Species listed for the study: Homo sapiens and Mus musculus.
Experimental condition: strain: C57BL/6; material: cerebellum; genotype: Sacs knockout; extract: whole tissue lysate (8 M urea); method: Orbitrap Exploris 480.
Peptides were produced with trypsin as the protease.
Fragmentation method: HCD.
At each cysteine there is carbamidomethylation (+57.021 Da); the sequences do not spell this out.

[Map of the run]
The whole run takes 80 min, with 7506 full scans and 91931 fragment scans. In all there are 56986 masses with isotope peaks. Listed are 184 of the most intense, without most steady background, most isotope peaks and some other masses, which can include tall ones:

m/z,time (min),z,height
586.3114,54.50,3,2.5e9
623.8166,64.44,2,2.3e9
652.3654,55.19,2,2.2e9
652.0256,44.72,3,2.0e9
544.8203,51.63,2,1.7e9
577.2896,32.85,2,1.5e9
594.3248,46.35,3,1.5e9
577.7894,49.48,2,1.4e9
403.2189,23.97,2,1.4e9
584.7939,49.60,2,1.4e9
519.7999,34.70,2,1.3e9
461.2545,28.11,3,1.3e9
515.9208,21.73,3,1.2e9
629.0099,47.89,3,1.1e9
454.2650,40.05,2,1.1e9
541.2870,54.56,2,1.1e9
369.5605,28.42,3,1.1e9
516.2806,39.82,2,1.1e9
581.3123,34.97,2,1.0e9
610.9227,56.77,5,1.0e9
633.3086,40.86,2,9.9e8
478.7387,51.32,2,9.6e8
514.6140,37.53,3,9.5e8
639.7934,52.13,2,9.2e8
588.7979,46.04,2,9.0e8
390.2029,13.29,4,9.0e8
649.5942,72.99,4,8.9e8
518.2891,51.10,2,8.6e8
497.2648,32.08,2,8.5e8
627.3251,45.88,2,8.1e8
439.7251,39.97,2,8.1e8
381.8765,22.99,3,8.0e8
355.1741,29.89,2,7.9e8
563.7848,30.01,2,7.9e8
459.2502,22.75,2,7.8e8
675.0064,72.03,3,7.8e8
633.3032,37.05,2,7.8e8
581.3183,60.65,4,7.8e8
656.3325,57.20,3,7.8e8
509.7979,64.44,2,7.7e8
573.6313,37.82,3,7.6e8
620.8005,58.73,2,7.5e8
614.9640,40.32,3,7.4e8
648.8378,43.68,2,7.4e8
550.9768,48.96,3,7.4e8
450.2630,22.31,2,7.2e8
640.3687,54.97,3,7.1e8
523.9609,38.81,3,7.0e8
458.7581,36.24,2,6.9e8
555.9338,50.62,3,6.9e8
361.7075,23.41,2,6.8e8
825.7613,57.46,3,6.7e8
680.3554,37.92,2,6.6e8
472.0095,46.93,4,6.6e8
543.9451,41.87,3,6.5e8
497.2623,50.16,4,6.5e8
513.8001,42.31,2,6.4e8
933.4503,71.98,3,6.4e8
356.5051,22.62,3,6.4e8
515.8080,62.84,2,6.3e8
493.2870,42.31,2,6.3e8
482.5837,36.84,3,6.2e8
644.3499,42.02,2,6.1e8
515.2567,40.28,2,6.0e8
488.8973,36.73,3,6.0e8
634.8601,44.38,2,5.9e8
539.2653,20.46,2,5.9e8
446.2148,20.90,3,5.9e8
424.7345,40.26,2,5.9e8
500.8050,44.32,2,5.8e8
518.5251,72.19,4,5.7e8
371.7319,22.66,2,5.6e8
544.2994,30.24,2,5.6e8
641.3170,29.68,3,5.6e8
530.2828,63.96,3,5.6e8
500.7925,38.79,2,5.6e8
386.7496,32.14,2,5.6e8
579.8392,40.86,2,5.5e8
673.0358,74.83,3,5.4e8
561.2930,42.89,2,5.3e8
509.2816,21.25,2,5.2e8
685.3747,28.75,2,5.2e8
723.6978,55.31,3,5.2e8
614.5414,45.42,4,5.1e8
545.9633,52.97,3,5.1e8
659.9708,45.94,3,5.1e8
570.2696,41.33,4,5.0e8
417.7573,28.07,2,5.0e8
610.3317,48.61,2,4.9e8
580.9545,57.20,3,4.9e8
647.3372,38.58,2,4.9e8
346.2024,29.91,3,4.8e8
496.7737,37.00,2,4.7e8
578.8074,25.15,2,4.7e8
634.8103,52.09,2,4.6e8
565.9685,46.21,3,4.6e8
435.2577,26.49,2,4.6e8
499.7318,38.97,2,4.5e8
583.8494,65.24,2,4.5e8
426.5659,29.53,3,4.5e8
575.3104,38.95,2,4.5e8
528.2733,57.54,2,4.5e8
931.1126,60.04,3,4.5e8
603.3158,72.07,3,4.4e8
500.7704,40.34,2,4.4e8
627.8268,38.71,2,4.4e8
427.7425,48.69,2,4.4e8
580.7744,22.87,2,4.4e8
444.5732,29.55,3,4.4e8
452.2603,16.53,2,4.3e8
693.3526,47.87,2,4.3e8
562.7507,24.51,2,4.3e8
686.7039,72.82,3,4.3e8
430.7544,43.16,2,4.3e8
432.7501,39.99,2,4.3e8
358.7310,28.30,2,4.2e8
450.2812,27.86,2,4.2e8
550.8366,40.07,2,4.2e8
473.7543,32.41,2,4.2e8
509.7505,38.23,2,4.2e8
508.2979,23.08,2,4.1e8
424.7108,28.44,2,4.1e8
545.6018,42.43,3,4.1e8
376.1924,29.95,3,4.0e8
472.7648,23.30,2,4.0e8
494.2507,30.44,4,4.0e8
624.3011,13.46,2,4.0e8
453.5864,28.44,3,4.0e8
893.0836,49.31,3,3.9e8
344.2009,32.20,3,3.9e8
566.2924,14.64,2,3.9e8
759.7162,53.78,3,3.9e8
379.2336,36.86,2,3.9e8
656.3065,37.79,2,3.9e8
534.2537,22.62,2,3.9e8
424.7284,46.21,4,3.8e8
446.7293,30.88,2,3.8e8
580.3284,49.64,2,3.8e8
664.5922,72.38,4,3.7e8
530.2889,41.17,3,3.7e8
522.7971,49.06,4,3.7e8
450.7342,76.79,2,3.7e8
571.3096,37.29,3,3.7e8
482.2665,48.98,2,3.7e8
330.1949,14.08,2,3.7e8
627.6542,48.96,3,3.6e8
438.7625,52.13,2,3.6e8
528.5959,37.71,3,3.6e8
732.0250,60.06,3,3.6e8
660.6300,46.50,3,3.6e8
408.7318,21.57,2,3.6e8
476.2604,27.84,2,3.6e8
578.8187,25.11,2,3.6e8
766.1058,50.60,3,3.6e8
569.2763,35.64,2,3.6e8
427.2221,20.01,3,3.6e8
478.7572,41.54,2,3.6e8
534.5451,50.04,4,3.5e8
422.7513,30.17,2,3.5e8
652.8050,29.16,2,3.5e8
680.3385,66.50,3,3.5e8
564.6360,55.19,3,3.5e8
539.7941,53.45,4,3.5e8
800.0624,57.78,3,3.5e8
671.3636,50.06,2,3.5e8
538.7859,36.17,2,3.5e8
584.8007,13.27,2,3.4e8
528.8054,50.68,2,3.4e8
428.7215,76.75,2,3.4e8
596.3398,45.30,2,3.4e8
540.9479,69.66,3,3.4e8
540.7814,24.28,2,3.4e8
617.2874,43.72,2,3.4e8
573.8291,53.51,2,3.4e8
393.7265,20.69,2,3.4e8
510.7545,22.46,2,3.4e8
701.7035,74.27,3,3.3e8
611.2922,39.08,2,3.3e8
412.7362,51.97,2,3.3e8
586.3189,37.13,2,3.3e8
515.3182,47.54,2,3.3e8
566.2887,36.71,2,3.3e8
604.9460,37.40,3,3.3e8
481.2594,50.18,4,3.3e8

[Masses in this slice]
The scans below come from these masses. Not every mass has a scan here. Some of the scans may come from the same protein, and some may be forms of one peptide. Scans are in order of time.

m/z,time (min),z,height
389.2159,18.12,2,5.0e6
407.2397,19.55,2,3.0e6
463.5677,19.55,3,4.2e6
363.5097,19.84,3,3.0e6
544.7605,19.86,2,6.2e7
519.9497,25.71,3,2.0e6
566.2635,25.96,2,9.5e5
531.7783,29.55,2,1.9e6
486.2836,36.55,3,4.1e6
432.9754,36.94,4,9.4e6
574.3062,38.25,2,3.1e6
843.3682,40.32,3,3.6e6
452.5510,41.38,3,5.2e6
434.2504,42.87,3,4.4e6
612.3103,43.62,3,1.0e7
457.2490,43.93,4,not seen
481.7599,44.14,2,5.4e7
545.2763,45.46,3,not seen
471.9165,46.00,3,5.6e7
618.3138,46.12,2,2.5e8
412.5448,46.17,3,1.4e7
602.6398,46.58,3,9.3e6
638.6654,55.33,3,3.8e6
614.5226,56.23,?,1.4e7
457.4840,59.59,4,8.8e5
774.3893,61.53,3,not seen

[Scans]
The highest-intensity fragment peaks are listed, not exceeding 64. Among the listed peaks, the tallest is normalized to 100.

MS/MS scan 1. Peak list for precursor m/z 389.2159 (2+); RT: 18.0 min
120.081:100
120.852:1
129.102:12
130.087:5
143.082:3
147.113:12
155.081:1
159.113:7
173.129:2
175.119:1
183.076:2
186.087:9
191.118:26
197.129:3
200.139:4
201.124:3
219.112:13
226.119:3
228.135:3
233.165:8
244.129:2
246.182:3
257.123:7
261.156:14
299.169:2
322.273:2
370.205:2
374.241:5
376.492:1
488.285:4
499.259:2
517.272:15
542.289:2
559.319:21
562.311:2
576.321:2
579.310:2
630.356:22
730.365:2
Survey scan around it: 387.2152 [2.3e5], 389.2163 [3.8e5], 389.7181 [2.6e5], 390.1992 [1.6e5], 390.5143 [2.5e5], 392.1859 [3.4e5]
Matched peaks:
147.11: y1 +K
261.16: y2 +N
374.24: y3 +I
488.29: y4 +N
559.32: y5 +A
630.36: y6 +A
219.11: b2 +FA
517.27: b5 +ANI
129.10: y1-H2O
130.09: y1-NH3
244.13: y2-NH3
542.29: y5-NH3
499.26: b5-H2O
191.12: a2
143.08: int(AA)
186.09: int(AN)
200.14: int(NI-CO)
228.14: int(NI)
257.12: int(AAN)
299.17: int(ANI)
370.21: int(AANI)
120.08: F immonium
Peptide call: FAANINK 0.99
From: Aspartate--tRNA ligase, cytoplasmic (Dars1, Q922B2)

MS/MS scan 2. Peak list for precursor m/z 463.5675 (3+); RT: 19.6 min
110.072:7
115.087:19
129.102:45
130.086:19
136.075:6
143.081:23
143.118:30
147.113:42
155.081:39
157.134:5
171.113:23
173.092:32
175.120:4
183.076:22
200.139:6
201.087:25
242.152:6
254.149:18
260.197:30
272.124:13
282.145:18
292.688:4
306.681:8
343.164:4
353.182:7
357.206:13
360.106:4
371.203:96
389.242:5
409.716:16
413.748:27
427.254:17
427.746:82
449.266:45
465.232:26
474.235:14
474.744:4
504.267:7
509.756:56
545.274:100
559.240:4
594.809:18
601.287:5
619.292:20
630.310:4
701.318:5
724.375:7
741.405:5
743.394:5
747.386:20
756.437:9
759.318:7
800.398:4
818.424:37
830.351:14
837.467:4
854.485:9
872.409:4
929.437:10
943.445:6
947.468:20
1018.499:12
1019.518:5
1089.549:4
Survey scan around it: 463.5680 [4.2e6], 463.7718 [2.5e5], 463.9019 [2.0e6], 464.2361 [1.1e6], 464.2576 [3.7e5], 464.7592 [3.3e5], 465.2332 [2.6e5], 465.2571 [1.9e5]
Matched peaks:
147.11: y1 +K
260.20: y2 +L
389.24: y3 +E
504.27: y4 +D
619.29: y5 +D
747.39: y6 +K
818.42: y7 +A
409.72: y7^2+
947.47: y8 +E
474.24: y8^2+
1018.50: y9 +A
509.76: y9^2+
1089.55: y10 +A
545.27: y10^2+
594.81: y11^2+ +V
201.09: b2 +EA
129.10: y1-H2O
130.09: y1-NH3
601.29: y5-H2O
465.23: y8-H2O^2+
183.08: b2-H2O
282.15: b3-H2O
353.18: b4-H2O
173.09: a2
115.09: int(AA-CO)
143.08: int(AA)
143.12: int(AV-CO)
171.11: int(AV)
200.14: int(AK)
272.12: int(AAE)
343.16: int(AAEA)
360.11: int(DDE)
Peptide call: EAVAAEAKDDELK 0.99
From: High mobility group nucleosome-binding domain-containing protein 5 (Hmgn5, Q9JL35)

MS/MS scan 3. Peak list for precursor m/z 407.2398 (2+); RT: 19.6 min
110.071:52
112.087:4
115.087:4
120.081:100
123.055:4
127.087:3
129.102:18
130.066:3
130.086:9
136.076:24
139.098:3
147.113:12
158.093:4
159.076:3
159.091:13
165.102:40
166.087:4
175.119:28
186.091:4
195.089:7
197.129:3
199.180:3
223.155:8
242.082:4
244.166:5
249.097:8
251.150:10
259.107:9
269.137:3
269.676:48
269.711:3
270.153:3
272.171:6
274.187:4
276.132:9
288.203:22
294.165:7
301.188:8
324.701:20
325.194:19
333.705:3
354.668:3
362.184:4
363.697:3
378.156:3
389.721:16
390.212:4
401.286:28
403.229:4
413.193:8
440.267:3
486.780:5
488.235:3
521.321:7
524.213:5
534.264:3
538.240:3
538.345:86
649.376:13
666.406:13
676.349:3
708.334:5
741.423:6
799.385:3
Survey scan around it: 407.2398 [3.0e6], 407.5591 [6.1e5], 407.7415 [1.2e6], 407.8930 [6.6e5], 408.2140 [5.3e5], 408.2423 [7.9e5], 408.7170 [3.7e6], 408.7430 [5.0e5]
Matched peaks: -
Peptide call: no reliable match

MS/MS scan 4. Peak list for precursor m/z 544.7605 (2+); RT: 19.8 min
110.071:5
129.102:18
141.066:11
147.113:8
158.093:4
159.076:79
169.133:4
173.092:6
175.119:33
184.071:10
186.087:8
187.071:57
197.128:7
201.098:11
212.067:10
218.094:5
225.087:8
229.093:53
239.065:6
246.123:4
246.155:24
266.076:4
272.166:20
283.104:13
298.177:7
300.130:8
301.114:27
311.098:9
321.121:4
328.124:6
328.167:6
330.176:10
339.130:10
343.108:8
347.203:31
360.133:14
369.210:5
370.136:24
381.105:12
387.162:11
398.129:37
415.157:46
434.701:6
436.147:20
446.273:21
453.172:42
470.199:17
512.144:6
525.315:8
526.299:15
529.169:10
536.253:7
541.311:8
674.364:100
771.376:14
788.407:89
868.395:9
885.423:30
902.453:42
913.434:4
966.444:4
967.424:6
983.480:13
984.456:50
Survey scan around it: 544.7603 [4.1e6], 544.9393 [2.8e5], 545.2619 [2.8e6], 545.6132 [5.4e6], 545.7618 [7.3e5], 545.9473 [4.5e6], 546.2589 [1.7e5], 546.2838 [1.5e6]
Matched peaks:
175.12: y1 +R
246.16: y2 +A
347.20: y3 +T
446.27: y4 +V
272.17: y5^2+ +P
674.36: y6 +M
788.41: y7 +N
902.45: y8 +N
187.07: b2 +DA
301.11: b3 +N
415.16: b4 +N
158.09: y1-NH3
330.18: y3-NH3
525.32: y5-H2O
526.30: y5-NH3
771.38: y7-NH3
885.42: y8-NH3
283.10: b3-H2O
398.13: b4-NH3
529.17: b5-NH3
159.08: a2
387.16: a4
536.25: parent-NH3^2+
169.13: int(PV-CO)
173.09: int(TA)
186.09: int(AN)
197.13: int(PV)
201.10: int(NN-CO)
229.09: int(NN)
298.18: int(PVT)
300.13: int(ANN)
328.17: int(MPV)
360.13: int(NNM)
369.21: int(PVTA)
Peptide call: DANNMPVTAR 0.99
From: a variant or close relative of Peroxiredoxin-6 (Prdx6, O08709)

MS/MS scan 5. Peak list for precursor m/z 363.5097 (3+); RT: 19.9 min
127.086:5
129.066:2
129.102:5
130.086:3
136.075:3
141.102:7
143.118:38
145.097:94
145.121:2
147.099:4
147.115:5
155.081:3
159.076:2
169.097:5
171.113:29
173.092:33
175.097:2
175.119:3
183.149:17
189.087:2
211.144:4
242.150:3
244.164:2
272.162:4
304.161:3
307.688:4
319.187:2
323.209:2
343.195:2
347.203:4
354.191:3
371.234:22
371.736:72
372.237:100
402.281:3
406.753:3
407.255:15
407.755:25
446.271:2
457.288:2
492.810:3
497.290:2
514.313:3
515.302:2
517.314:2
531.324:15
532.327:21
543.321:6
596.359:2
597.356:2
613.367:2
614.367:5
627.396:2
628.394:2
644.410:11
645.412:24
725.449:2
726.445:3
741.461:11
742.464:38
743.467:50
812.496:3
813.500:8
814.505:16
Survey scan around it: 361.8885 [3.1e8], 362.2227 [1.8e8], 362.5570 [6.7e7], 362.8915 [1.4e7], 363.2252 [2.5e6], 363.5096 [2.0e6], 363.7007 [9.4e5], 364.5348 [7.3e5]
The same neutral mass as scan 4, at another charge and at about the same time. Recurring here: that scan's y1, y3, y4 and y5^2+.
Matched peaks:
175.12: y1 +R
347.20: y3 +TA
446.27: y4 +V
543.32: y5 +P
272.16: y5^2+
159.08: a2
Peptide call: DANNMPVTAR 0.90
From: a variant or close relative of Peroxiredoxin-6 (Prdx6, O08709)

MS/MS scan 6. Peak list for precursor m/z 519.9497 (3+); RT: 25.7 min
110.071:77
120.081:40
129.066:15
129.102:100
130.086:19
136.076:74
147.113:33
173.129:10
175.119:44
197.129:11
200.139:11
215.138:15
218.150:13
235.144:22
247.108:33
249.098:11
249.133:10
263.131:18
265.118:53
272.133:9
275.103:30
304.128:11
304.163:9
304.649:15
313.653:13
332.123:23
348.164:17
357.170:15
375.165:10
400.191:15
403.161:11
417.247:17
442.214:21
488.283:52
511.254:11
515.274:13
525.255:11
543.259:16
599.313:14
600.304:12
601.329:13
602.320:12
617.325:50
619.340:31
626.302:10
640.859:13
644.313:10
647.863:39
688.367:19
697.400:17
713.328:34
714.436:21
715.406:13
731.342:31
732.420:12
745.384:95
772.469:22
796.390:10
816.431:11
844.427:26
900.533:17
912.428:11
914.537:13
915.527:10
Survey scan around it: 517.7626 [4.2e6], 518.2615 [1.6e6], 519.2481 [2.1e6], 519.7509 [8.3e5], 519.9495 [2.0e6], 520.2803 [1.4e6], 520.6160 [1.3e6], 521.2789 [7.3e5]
Matched peaks: -
Peptide call: no confident match

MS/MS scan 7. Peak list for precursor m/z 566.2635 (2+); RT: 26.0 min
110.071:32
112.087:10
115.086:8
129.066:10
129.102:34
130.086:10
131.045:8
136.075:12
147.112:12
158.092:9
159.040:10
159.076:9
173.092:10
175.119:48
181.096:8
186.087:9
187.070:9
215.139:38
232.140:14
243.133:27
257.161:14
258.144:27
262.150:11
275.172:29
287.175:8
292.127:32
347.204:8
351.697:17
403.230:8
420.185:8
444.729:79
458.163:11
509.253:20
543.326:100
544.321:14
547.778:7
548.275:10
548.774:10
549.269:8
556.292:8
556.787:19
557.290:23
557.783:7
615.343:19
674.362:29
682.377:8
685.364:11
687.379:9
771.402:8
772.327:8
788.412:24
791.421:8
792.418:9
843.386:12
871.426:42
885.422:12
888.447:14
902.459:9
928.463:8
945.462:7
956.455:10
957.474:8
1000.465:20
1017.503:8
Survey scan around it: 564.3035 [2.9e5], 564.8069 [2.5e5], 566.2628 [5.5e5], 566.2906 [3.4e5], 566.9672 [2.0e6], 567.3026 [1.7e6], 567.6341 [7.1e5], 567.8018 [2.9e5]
Against scan 5, this peptide measures about 43.01 Da heavier. Recurring here: that scan's y1, y3 and y5.
Matched peaks:
175.12: y1 +R
347.20: y3 +TA
543.33: y5 +PV
674.36: y6 +M
788.41: y7 +N
902.46: y8 +N
159.04: b1 +[+43.0058]-D
458.16: b4 +ANN
158.09: y1-NH3
885.42: y8-NH3
956.46: y9-NH3
131.05: a1
112.09: R-NH3 immonium
Peptide call: [+43.0058]-DANNMPVTAR 0.90
From: a variant or close relative of Peroxiredoxin-6 (Prdx6, O08709)

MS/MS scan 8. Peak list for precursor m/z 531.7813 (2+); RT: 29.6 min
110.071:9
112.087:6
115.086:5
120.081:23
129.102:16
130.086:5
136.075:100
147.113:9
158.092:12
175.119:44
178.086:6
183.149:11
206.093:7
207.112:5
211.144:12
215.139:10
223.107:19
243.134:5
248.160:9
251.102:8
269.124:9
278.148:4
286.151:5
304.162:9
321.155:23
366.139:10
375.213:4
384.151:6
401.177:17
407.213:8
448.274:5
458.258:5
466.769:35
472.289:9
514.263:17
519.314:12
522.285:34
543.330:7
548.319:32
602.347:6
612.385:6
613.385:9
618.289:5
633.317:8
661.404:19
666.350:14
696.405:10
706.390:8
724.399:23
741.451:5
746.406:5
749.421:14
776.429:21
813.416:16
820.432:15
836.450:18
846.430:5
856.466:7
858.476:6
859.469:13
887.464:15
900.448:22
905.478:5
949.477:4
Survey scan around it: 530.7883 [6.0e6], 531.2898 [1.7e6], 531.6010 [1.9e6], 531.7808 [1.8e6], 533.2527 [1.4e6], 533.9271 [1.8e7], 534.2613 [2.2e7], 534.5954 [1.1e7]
Matched peaks:
175.12: y1 +R
472.29: y4 +PLS
543.33: y5 +A
706.39: y6 +Y
820.43: y7 +N
949.48: y8 +E
243.13: b2 +LE
158.09: y1-NH3
215.14: a2
112.09: R-NH3 immonium
136.08: Y immonium
Peptide call: LENYAPLSR 0.99
From: Cytochrome b-c1 complex subunit 2, mitochondrial (Uqcrc2, Q9DB77)

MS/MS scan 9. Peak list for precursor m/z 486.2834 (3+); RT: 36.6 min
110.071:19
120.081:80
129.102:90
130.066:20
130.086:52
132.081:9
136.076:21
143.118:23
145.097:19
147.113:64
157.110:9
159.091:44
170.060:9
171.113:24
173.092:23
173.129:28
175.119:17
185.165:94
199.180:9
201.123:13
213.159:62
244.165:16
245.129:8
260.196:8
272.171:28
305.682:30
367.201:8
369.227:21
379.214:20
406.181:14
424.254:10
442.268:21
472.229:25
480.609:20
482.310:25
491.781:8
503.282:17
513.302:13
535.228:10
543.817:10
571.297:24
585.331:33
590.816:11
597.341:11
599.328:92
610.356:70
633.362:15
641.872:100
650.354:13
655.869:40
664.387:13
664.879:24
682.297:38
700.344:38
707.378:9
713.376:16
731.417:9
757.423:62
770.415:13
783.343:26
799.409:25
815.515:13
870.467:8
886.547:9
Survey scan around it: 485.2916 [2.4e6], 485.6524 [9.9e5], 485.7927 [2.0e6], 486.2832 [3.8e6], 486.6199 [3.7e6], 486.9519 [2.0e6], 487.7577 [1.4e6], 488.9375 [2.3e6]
Matched peaks:
147.11: y1 +K
260.20: y2 +L
815.52: y7
886.55: y8 +A
472.23: b3 +RWE
571.30: b4 +V
713.38: b6 +AA
491.78: b8^2+ +LR
599.33: b10^2+ +SQ
655.87: b11^2+ +L
129.10: y1-H2O
130.09: y1-NH3
641.87: y11-H2O^2+
590.82: b10-NH3^2+
480.61: parent-NH3^3+
159.09: W immonium
Peptide call: RWEVAALRSQLK 0.99
From: Cytochrome b-c1 complex subunit 2, mitochondrial (Uqcrc2, Q9DB77)

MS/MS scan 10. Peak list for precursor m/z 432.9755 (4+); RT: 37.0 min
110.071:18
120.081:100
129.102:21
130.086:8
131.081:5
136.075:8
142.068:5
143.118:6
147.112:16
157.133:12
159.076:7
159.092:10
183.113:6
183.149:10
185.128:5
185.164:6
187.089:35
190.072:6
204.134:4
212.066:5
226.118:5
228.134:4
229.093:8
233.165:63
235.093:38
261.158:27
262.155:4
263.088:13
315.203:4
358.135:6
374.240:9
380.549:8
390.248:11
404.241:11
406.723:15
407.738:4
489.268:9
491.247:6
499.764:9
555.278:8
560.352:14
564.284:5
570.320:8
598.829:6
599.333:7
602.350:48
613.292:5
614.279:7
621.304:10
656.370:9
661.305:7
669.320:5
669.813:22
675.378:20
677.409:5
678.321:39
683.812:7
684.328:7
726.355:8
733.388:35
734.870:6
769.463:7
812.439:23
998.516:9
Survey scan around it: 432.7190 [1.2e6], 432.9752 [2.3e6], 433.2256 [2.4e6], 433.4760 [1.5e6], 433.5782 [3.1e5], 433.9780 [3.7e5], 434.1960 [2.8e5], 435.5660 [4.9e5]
Matched peaks:
147.11: y1 +K
390.25: y3 +SR
560.35: y5 +AV
675.38: y6 +D
812.44: y7 +H
406.72: y7^2+
998.52: y8 +W
499.76: y8^2+
564.28: y9^2+ +E
621.30: y10^2+ +N
678.32: y11^2+ +N
734.87: y12^2+ +I
261.16: b2 +IF
374.24: b3 +I
129.10: y1-H2O
130.09: y1-NH3
491.25: y8-NH3^2+
555.28: y9-H2O^2+
669.32: y11-H2O^2+
669.81: y11-NH3^2+
726.36: y12-NH3^2+
233.17: a2
228.13: int(IN)
229.09: int(NN)
358.14: int(NNE)
110.07: H immonium
120.08: F immonium
159.09: W immonium
Peptide call: IFINNEWHDAVSRK 0.99
From: Aldehyde dehydrogenase, mitochondrial (Aldh2, P47738)

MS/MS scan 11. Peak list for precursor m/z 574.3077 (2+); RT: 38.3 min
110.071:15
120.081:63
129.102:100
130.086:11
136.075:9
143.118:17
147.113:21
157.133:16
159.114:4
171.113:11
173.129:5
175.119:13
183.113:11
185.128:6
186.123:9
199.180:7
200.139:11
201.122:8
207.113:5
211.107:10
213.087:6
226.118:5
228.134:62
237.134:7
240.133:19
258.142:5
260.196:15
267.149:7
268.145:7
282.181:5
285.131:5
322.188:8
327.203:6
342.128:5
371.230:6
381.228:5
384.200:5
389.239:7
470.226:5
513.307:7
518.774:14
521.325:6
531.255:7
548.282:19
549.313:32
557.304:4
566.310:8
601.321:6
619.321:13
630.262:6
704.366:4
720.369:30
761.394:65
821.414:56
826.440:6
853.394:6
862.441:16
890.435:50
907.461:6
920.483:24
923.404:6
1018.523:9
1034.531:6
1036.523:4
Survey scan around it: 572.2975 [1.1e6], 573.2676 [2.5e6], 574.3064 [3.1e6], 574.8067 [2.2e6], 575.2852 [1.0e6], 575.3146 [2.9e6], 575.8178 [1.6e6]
Matched peaks:
175.12: y1 +R
322.19: y2 +F
548.28: y4 +PE
619.32: y5 +A
720.37: y6 +T
821.41: y7 +T
920.48: y8 +V
1034.53: y9 +N
228.13: b2 +LN
327.20: b3 +V
826.44: b8
531.26: y4-NH3
211.11: b2-NH3
200.14: a2
120.08: F immonium
Peptide call: LNVTTAPEFR 0.99
From: Cytochrome b-c1 complex subunit 2, mitochondrial (Uqcrc2, Q9DB77)

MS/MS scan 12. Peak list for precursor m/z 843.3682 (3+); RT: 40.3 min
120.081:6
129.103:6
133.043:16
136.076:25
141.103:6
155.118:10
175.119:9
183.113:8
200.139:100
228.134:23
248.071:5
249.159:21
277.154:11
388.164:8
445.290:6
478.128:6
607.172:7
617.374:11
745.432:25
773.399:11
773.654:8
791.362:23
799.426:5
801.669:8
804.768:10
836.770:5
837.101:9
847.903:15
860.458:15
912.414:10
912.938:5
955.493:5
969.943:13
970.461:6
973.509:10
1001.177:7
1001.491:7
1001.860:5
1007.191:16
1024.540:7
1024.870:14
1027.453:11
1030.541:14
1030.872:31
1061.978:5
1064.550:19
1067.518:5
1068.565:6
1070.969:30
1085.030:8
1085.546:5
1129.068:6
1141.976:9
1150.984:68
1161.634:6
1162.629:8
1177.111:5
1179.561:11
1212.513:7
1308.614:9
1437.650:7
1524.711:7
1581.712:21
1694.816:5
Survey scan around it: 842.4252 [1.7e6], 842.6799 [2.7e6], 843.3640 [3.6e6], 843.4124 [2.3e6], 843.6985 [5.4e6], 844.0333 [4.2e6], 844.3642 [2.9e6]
Matched peaks:
445.29: y4
617.37: y6 +TA
745.43: y8 +GA
860.46: y9 +D
1064.55: y11 +GF
1179.56: y12 +D
1308.61: y13 +E
1437.65: y14 +E
1524.71: y15 +S
1581.71: y16 +G
791.36: y16^2+
1694.82: y17 +L
847.90: y17^2+
912.41: y18^2+ +E
969.94: y19^2+ +D
1027.45: y20^2+ +D
1070.97: y21^2+ +S
1150.98: y22^2+ +C
228.13: b2 +NI
388.16: b3 +C
129.10: y1-H2O
1061.98: y21-H2O^2+
1141.98: y22-H2O^2+
200.14: a2
248.07: int(CS)
478.13: int(CSDD)
120.08: F immonium
133.04: C(cam) immonium
Peptide call: NICSDDELGSEEDGFDGATAAARK 0.99
From: Protein phosphatase 3 catalytic subunit alpha (Ppp3ca, P63328)

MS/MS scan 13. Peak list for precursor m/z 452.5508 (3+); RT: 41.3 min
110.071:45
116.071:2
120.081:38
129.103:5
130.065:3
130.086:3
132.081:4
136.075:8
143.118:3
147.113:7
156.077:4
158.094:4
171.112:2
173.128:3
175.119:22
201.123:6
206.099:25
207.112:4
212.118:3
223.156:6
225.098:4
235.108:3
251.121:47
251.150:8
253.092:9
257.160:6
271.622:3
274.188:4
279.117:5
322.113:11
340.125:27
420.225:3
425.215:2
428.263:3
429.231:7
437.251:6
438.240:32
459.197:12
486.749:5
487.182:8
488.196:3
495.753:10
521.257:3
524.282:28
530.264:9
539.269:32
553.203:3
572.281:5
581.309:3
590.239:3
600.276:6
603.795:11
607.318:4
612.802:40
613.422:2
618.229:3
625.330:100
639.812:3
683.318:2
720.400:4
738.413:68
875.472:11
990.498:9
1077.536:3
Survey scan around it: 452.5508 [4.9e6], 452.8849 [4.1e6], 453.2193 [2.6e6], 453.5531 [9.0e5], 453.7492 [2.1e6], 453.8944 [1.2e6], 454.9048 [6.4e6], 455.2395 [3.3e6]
Matched peaks:
175.12: y1 +R
274.19: y2 +V
437.25: y3 +Y
524.28: y4 +S
625.33: y5 +T
738.41: y6 +L
875.47: y7 +H
438.24: y7^2+
990.50: y8 +D
495.75: y8^2+
1077.54: y9 +S
539.27: y9^2+
612.80: y10^2+ +F
279.12: b2 +MF
618.23: b5 +SDH
158.09: y1-NH3
257.16: y2-NH3
420.23: y3-NH3
607.32: y5-H2O
720.40: y6-H2O
429.23: y7-H2O^2+
486.75: y8-H2O^2+
530.26: y9-H2O^2+
603.80: y10-H2O^2+
251.12: a2
590.24: a5
207.11: int(FS-CO)
223.16: int(HL-CO)
225.10: int(DH-CO)
235.11: int(FS)
251.15: int(HL)
253.09: int(DH)
322.11: int(SDH-H2O)
340.13: int(SDH)
110.07: H immonium
120.08: F immonium
136.08: Y immonium
Peptide call: MFSDHLTSYVR 0.99
From: Protein phosphatase 1 regulatory subunit 21 (Ppp1r21, Q3TDD9)

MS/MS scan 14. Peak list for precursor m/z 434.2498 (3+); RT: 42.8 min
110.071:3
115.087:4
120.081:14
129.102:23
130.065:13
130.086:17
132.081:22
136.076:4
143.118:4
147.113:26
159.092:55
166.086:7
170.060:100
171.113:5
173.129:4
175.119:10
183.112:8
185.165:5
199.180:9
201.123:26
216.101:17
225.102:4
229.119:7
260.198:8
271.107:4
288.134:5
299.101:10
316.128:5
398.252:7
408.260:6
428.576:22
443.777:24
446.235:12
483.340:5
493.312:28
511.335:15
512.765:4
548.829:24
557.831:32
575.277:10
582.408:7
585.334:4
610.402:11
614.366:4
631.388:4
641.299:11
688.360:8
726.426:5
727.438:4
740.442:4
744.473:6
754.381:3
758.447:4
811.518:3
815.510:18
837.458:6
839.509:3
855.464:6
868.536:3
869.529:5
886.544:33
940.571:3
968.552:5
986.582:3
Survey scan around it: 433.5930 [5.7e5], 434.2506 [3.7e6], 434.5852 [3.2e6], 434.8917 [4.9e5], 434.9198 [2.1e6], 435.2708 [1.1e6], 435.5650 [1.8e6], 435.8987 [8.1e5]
Relative to scan 9, this peptide measures about 156.10 Da lighter. Recurring here: scan 9's y1, y2, y7 and y8. Moved by the same mass: that scan's b3 to 316.13 (b2 here).
Matched peaks:
147.11: y1 +K
260.20: y2 +L
631.39: y5 +RSQ
744.47: y6 +L
815.51: y7 +A
408.26: y7^2+
886.54: y8 +A
443.78: y8^2+
493.31: y9^2+ +V
557.83: y10^2+ +E
316.13: b2 +WE
129.10: y1-H2O
130.09: y1-NH3
614.37: y5-NH3
727.44: y6-NH3
868.54: y8-H2O
869.53: y8-NH3
548.83: y10-H2O^2+
512.77: b9-NH3^2+
288.13: a2
428.58: parent-NH3^3+
143.12: int(VA-CO)
171.11: int(VA)
201.12: int(EV-CO)
229.12: int(EV)
159.09: W immonium
Peptide call: WEVAALRSQLK 0.99
From: Cytochrome b-c1 complex subunit 2, mitochondrial (Uqcrc2, Q9DB77)

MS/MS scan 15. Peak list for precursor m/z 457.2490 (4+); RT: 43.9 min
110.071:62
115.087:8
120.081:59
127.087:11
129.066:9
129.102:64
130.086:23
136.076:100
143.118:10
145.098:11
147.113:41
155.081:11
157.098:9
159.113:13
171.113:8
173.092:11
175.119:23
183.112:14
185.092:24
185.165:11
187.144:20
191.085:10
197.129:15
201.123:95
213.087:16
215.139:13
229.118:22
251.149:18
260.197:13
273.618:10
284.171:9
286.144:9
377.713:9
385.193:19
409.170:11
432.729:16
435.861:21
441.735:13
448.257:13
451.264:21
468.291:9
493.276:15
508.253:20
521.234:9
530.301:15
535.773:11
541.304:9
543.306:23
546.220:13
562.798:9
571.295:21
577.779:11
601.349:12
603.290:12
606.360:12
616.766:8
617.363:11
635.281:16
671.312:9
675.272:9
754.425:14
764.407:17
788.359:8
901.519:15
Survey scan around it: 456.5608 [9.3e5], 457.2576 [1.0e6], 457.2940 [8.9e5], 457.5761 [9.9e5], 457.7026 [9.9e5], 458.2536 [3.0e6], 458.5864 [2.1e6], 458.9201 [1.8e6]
Matched peaks:
147.11: y1 +K
284.17: y2 +H
468.29: y4 +AL
385.19: b7^2+
441.74: b8^2+ +L
562.80: b10^2+ +IE
129.10: y1-H2O
130.09: y1-NH3
451.26: y4-NH3
432.73: b8-H2O^2+
110.07: H immonium
136.08: Y immonium
Peptide call: RASMVHSLIEAYALHK 0.90
From: Histone deacetylase 8 (Hdac8, Q8VH37)
Probably mixed in: HLEIIYAINQR, charge 3, m/z 457.26; its peaks: y1 175.12, b2 251.15, b4 493.28, y4 530.30, b5 606.36, y6 764.41

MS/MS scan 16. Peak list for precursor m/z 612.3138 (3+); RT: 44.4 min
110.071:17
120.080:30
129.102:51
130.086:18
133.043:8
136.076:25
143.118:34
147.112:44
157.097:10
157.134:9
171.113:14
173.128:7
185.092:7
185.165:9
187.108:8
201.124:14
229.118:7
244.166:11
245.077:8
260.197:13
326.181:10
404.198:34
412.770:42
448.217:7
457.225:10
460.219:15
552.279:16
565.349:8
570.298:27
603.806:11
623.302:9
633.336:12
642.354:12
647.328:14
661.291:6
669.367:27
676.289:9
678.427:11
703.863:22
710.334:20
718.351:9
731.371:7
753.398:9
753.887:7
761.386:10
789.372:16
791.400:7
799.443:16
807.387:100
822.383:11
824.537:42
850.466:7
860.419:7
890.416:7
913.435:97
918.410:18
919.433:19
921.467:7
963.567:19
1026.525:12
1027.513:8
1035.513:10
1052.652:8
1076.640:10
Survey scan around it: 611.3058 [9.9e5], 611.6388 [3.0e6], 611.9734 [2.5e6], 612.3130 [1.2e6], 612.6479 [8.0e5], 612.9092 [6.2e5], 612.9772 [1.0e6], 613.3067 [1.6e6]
Matched peaks:
147.11: y1 +K
260.20: y2 +L
603.81: y10^2+
647.33: y11^2+ +S
703.86: y12^2+ +L
753.40: y13^2+ +V
129.10: y1-H2O
130.09: y1-NH3
120.08: F immonium
Peptide call: SNQVLSGNEEDFVRLK 0.90
From: Interleukin-6 receptor subunit beta (Il6st, Q00560)
Probably mixed in: SRGPATVEDLPSAFEEK, charge 3, m/z 611.64; its peaks: b6 570.30, y5 623.30, b7 669.37, y6 710.33, y7 807.39, b9 913.44, b10 1026.53

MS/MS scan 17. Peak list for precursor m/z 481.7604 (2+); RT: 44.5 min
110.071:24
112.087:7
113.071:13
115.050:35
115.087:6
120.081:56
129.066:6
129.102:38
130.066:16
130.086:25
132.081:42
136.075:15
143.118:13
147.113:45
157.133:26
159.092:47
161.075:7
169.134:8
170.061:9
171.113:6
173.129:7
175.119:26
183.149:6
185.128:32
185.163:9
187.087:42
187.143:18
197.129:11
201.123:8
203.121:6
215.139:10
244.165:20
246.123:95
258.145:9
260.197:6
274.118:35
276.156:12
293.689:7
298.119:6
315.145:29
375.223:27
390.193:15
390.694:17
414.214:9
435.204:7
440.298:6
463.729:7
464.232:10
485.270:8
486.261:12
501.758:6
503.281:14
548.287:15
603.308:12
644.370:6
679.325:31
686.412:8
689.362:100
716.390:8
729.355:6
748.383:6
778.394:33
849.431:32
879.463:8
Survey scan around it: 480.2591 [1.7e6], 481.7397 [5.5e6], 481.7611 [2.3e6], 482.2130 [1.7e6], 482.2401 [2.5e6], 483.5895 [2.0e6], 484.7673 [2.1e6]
Matched peaks:
175.12: y1 +R
435.20: y3 +ME
548.29: y4 +L
679.33: y5 +M
778.39: y6 +V
849.43: y7 +A
185.13: b2 +IA
157.13: a2
112.09: R-NH3 immonium
Peptide call: IAVMLMER 0.99
From: Disco interacting protein 2 homolog C (Dip2c, E9PWR4)

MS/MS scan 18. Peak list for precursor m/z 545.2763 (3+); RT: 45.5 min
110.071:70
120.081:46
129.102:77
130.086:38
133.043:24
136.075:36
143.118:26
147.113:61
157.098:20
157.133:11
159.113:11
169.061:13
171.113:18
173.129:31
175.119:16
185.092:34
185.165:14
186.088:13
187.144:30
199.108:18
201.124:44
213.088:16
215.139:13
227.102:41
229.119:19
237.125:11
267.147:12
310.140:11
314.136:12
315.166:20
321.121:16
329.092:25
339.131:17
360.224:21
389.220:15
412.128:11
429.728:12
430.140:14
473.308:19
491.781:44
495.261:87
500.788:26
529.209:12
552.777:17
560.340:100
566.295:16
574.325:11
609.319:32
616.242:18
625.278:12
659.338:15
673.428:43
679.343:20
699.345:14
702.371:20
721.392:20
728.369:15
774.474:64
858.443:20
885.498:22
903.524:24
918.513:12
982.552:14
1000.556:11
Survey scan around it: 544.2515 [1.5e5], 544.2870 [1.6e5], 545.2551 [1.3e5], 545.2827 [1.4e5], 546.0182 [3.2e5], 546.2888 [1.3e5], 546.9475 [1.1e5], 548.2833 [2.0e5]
Matched peaks:
147.11: y1 +K
360.22: y3 +NV
473.31: y4 +L
560.34: y5 +S
673.43: y6 +I
774.47: y7 +T
903.52: y8 +E
500.79: y9^2+ +P
129.10: y1-H2O
130.09: y1-NH3
885.50: y8-H2O
982.55: y9-H2O
491.78: y9-H2O^2+
169.06: b2-H2O
329.09: b3-H2O
430.14: b4-H2O
529.21: b5-H2O
616.24: b6-H2O
314.14: int(SPE)
315.17: int(SLN)
133.04: C(cam) immonium
Peptide call: EGCTVSPETISLNVK 0.99
From: Dynamin-like GTPase OPA1, mitochondrial (Opa1, P58281)

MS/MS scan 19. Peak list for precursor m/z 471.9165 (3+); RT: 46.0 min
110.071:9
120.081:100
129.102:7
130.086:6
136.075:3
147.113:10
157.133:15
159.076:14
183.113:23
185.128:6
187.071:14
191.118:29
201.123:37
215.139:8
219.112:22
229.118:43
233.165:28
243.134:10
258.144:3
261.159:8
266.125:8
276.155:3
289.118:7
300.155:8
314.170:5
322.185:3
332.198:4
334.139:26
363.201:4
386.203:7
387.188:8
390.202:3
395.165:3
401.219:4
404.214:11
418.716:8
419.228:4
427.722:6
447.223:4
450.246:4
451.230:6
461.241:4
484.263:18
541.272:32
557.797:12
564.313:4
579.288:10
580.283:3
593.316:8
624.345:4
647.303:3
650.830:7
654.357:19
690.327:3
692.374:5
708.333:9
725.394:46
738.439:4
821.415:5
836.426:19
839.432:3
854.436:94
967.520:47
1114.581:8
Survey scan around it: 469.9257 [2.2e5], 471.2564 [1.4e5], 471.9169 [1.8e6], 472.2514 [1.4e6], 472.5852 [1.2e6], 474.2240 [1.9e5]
Matched peaks:
147.11: y1 +K
276.16: y2 +E
404.21: y3 +Q
541.27: y4 +H
654.36: y5 +L
725.39: y6 +A
363.20: y6^2+
854.44: y7 +E
427.72: y7^2+
967.52: y8 +I
484.26: y8^2+
1114.58: y9 +F
557.80: y9^2+
593.32: y10^2+ +A
650.83: y11^2+ +D
229.12: b2 +LD
300.16: b3 +A
447.22: b4 +F
129.10: y1-H2O
130.09: y1-NH3
258.14: y2-H2O
386.20: y3-H2O
387.19: y3-NH3
836.43: y7-H2O
418.72: y7-H2O^2+
201.12: a2
419.23: a4
157.13: int(AL-CO)
159.08: int(DA-CO)
185.13: int(AL)
187.07: int(DA)
191.12: int(AF-CO)
215.14: int(IE-CO)
219.11: int(AF)
233.17: int(FI-CO)
243.13: int(IE)
261.16: int(FI)
266.13: int(HQ)
314.17: int(IEA)
322.19: int(ALH)
332.20: int(AFI)
334.14: int(DAF)
390.20: int(FIE)
395.17: int(HQE)
450.25: int(ALHQ)
451.23: int(EALH)
461.24: int(AFIE)
110.07: H immonium
120.08: F immonium
Peptide call: LDAFIEALHQEK 0.99
From: Dynamin-like GTPase OPA1, mitochondrial (Opa1, P58281)

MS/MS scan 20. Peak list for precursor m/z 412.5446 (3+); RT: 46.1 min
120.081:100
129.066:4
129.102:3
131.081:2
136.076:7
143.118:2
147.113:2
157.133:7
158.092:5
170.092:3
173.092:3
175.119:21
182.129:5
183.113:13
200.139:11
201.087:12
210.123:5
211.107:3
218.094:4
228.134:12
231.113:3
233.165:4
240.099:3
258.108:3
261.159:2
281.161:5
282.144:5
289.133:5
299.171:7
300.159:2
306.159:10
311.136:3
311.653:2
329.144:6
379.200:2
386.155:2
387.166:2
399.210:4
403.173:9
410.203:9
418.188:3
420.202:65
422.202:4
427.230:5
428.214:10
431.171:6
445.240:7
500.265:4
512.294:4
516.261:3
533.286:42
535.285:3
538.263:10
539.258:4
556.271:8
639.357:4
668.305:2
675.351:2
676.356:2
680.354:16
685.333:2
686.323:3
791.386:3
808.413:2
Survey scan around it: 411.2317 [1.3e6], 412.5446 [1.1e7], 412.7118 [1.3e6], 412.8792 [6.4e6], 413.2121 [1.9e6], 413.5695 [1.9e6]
Matched peaks:
175.12: y1 +R
306.16: y2 +M
420.20: y3 +N
533.29: y4 +L
680.35: y5 +F
808.41: y6 +Q
228.13: b2 +QV
299.17: b3 +A
428.21: b4 +E
556.27: b5 +Q
158.09: y1-NH3
289.13: y2-NH3
403.17: y3-NH3
516.26: y4-NH3
791.39: y6-NH3
210.12: b2-H2O
211.11: b2-NH3
281.16: b3-H2O
282.14: b3-NH3
410.20: b4-H2O
538.26: b5-H2O
685.33: b6-H2O
200.14: a2
173.09: int(AE-CO)
201.09: int(AE)
233.17: int(FL-CO)
240.10: int(EQ-H2O)
258.11: int(EQ)
261.16: int(FL)
311.14: int(AEQ-H2O)
329.14: int(AEQ)
120.08: F immonium
Peptide call: QVAEQFLNMR 0.99
From: Cytochrome b-c1 complex subunit 2, mitochondrial (Uqcrc2, Q9DB77)

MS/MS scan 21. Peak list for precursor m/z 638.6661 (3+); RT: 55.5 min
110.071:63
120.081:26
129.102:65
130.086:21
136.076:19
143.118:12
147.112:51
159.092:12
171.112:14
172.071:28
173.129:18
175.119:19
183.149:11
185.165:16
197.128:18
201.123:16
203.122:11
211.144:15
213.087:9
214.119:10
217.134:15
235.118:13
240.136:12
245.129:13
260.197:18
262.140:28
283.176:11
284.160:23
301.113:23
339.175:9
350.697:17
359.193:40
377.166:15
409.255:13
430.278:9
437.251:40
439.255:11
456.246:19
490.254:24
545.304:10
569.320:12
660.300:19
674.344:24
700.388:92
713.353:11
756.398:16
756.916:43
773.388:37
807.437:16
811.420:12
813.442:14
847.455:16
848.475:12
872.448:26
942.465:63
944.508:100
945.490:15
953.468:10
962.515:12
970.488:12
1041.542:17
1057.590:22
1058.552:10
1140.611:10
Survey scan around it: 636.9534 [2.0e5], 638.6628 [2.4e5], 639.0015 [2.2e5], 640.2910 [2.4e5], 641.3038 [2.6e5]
Matched peaks:
147.11: y1 +K
262.14: y2 +D
377.17: y3 +D
490.25: y4 +I
700.39: y6 +PI
350.70: y6^2+
847.46: y7 +F
944.51: y8 +P
1057.59: y9 +L
756.92: y13^2+
807.44: y14^2+ +T
172.07: b2 +NG
301.11: b3 +E
970.49: b9
129.10: y1-H2O
130.09: y1-NH3
359.19: int(TEK)
439.26: int(PIID)
456.25: int(PTEK)
120.08: F immonium
Peptide call: NGETPTEKLPFPIIDDK 0.99
From: Peroxiredoxin-6 (Prdx6, O08709)

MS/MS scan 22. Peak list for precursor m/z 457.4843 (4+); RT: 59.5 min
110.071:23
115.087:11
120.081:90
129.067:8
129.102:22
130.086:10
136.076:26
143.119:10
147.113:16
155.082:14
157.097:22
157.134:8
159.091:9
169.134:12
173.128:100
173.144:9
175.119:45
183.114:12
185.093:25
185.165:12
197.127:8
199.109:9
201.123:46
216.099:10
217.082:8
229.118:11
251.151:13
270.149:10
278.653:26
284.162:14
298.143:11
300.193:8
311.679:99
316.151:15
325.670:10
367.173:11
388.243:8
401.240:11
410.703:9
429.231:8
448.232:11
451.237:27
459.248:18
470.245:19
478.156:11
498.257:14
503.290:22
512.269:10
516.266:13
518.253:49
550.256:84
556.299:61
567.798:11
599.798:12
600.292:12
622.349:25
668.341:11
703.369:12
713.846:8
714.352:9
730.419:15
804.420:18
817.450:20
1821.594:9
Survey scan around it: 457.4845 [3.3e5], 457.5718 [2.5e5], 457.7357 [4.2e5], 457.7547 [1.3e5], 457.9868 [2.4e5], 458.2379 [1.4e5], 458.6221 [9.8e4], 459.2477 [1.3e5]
Matched peaks:
175.12: y1 +R
388.24: y3 +GR
130.09: y3^3+
622.35: y5 +PH
311.68: y5^2+
550.26: y9^2+
367.17: y9^3+
599.80: y10^2+ +V
713.85: y12^2+ +DL
201.12: b2 +SI
300.19: b3 +V
401.24: b4 +T
516.27: b5 +D
183.11: b2-H2O
498.26: b5-H2O
173.13: a2
316.15: int(VTD)
429.23: int(IVTD)
110.07: H immonium
714.35: y12^2+ iso1
Peptide call: SIVTDLVSQM[+15.9949]DPHGRR 0.99
From: Dynamin-like GTPase OPA1, mitochondrial (Opa1, P58281)
Probably mixed in: SPVWPTFPFHR, charge 3, m/z 457.57; its peaks: b2 185.09, b3 284.16, y3 459.25, y4 556.30, b6 668.34, y5 703.37, y6 804.42

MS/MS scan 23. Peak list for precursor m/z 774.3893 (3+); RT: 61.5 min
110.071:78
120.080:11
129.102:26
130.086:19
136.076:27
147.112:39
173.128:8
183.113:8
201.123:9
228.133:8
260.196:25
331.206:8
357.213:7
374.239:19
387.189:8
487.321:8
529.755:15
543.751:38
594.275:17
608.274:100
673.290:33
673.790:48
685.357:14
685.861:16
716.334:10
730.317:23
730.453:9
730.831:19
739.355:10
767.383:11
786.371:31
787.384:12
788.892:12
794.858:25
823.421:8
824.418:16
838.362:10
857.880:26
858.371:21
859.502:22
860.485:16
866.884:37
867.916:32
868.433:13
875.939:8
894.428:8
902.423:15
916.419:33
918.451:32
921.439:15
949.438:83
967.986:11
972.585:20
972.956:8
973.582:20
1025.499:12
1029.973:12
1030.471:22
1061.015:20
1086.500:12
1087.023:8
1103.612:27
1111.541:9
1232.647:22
Matched peaks:
331.21: y3 +VGR
739.36: y13^2+
788.89: y14^2+ +V
824.42: y15^2+ +A
918.45: y17^2+ +TS
967.99: y18^2+ +V
1025.50: y19^2+ +D
1061.02: y20^2+ +A
1111.54: y21^2+ +T
201.12: b2 +VT
387.19: b4 +AD
183.11: b2-H2O
173.13: a2
120.08: F immonium
Peptide call: VTADVTSAVMGNPVTREFDVGR 0.90
From: SCY1-like protein 2 (Scyl2, Q8CFE4)
Probably mixed in: TREGNDLYHEMIESGVINLK, charge 3, m/z 773.38; its peaks: y1 147.11, y2 260.20, y3 374.24, y4 487.32, b6 673.29, b7 786.37, b8 949.44, y10 1103.61, y11 1232.65

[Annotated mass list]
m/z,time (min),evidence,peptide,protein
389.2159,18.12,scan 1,FAANINK,Dars1
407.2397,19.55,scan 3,no label,-
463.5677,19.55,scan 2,EAVAAEAKDDELK,Hmgn5
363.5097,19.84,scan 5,DANNMPVTAR,a variant or close relative of Prdx6
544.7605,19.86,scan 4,DANNMPVTAR,a variant or close relative of Prdx6
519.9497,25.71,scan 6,no label,-
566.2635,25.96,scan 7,[+43.0058]-DANNMPVTAR,a variant or close relative of Prdx6
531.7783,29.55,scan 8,LENYAPLSR,Uqcrc2
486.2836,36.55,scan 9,RWEVAALRSQLK,Uqcrc2
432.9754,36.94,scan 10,IFINNEWHDAVSRK,Aldh2
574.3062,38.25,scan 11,LNVTTAPEFR,Uqcrc2
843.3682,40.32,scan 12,NICSDDELGSEEDGFDGATAAARK,Ppp3ca
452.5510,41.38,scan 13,MFSDHLTSYVR,Ppp1r21
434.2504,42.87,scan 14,WEVAALRSQLK,Uqcrc2
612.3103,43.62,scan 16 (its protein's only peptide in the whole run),SNQVLSGNEEDFVRLK,Il6st (rests on one peptide)
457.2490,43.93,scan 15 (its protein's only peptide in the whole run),RASMVHSLIEAYALHK,Hdac8 (rests on one peptide)
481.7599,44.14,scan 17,IAVMLMER,Dip2c
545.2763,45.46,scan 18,EGCTVSPETISLNVK,Opa1
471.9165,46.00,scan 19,LDAFIEALHQEK,Opa1
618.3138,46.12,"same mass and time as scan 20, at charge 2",QVAEQFLNMR,Uqcrc2
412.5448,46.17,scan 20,QVAEQFLNMR,Uqcrc2
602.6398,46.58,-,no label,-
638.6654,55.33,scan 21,NGETPTEKLPFPIIDDK,Prdx6
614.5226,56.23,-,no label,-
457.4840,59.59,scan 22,SIVTDLVSQM[+15.9949]DPHGRR,Opa1
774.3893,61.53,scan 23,VTADVTSAVMGNPVTREFDVGR,Scyl2

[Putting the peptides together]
- Scans 4, 5, 7 and 21: 2 peptides of Peroxiredoxin-6 (Prdx6, O08709) or of its close relatives.
- Scans 8, 9, 11, 14 and 20: 5 peptides of Cytochrome b-c1 complex subunit 2, mitochondrial (Uqcrc2, Q9DB77). These scans cover residues 52-60, 138-159 and 232-241 of its 453 residues.
- Scans 18, 19 and 22: 3 peptides of Dynamin-like GTPase OPA1, mitochondrial (Opa1, P58281). These scans cover residues 373-387, 446-461 and 949-960 of its 960 residues.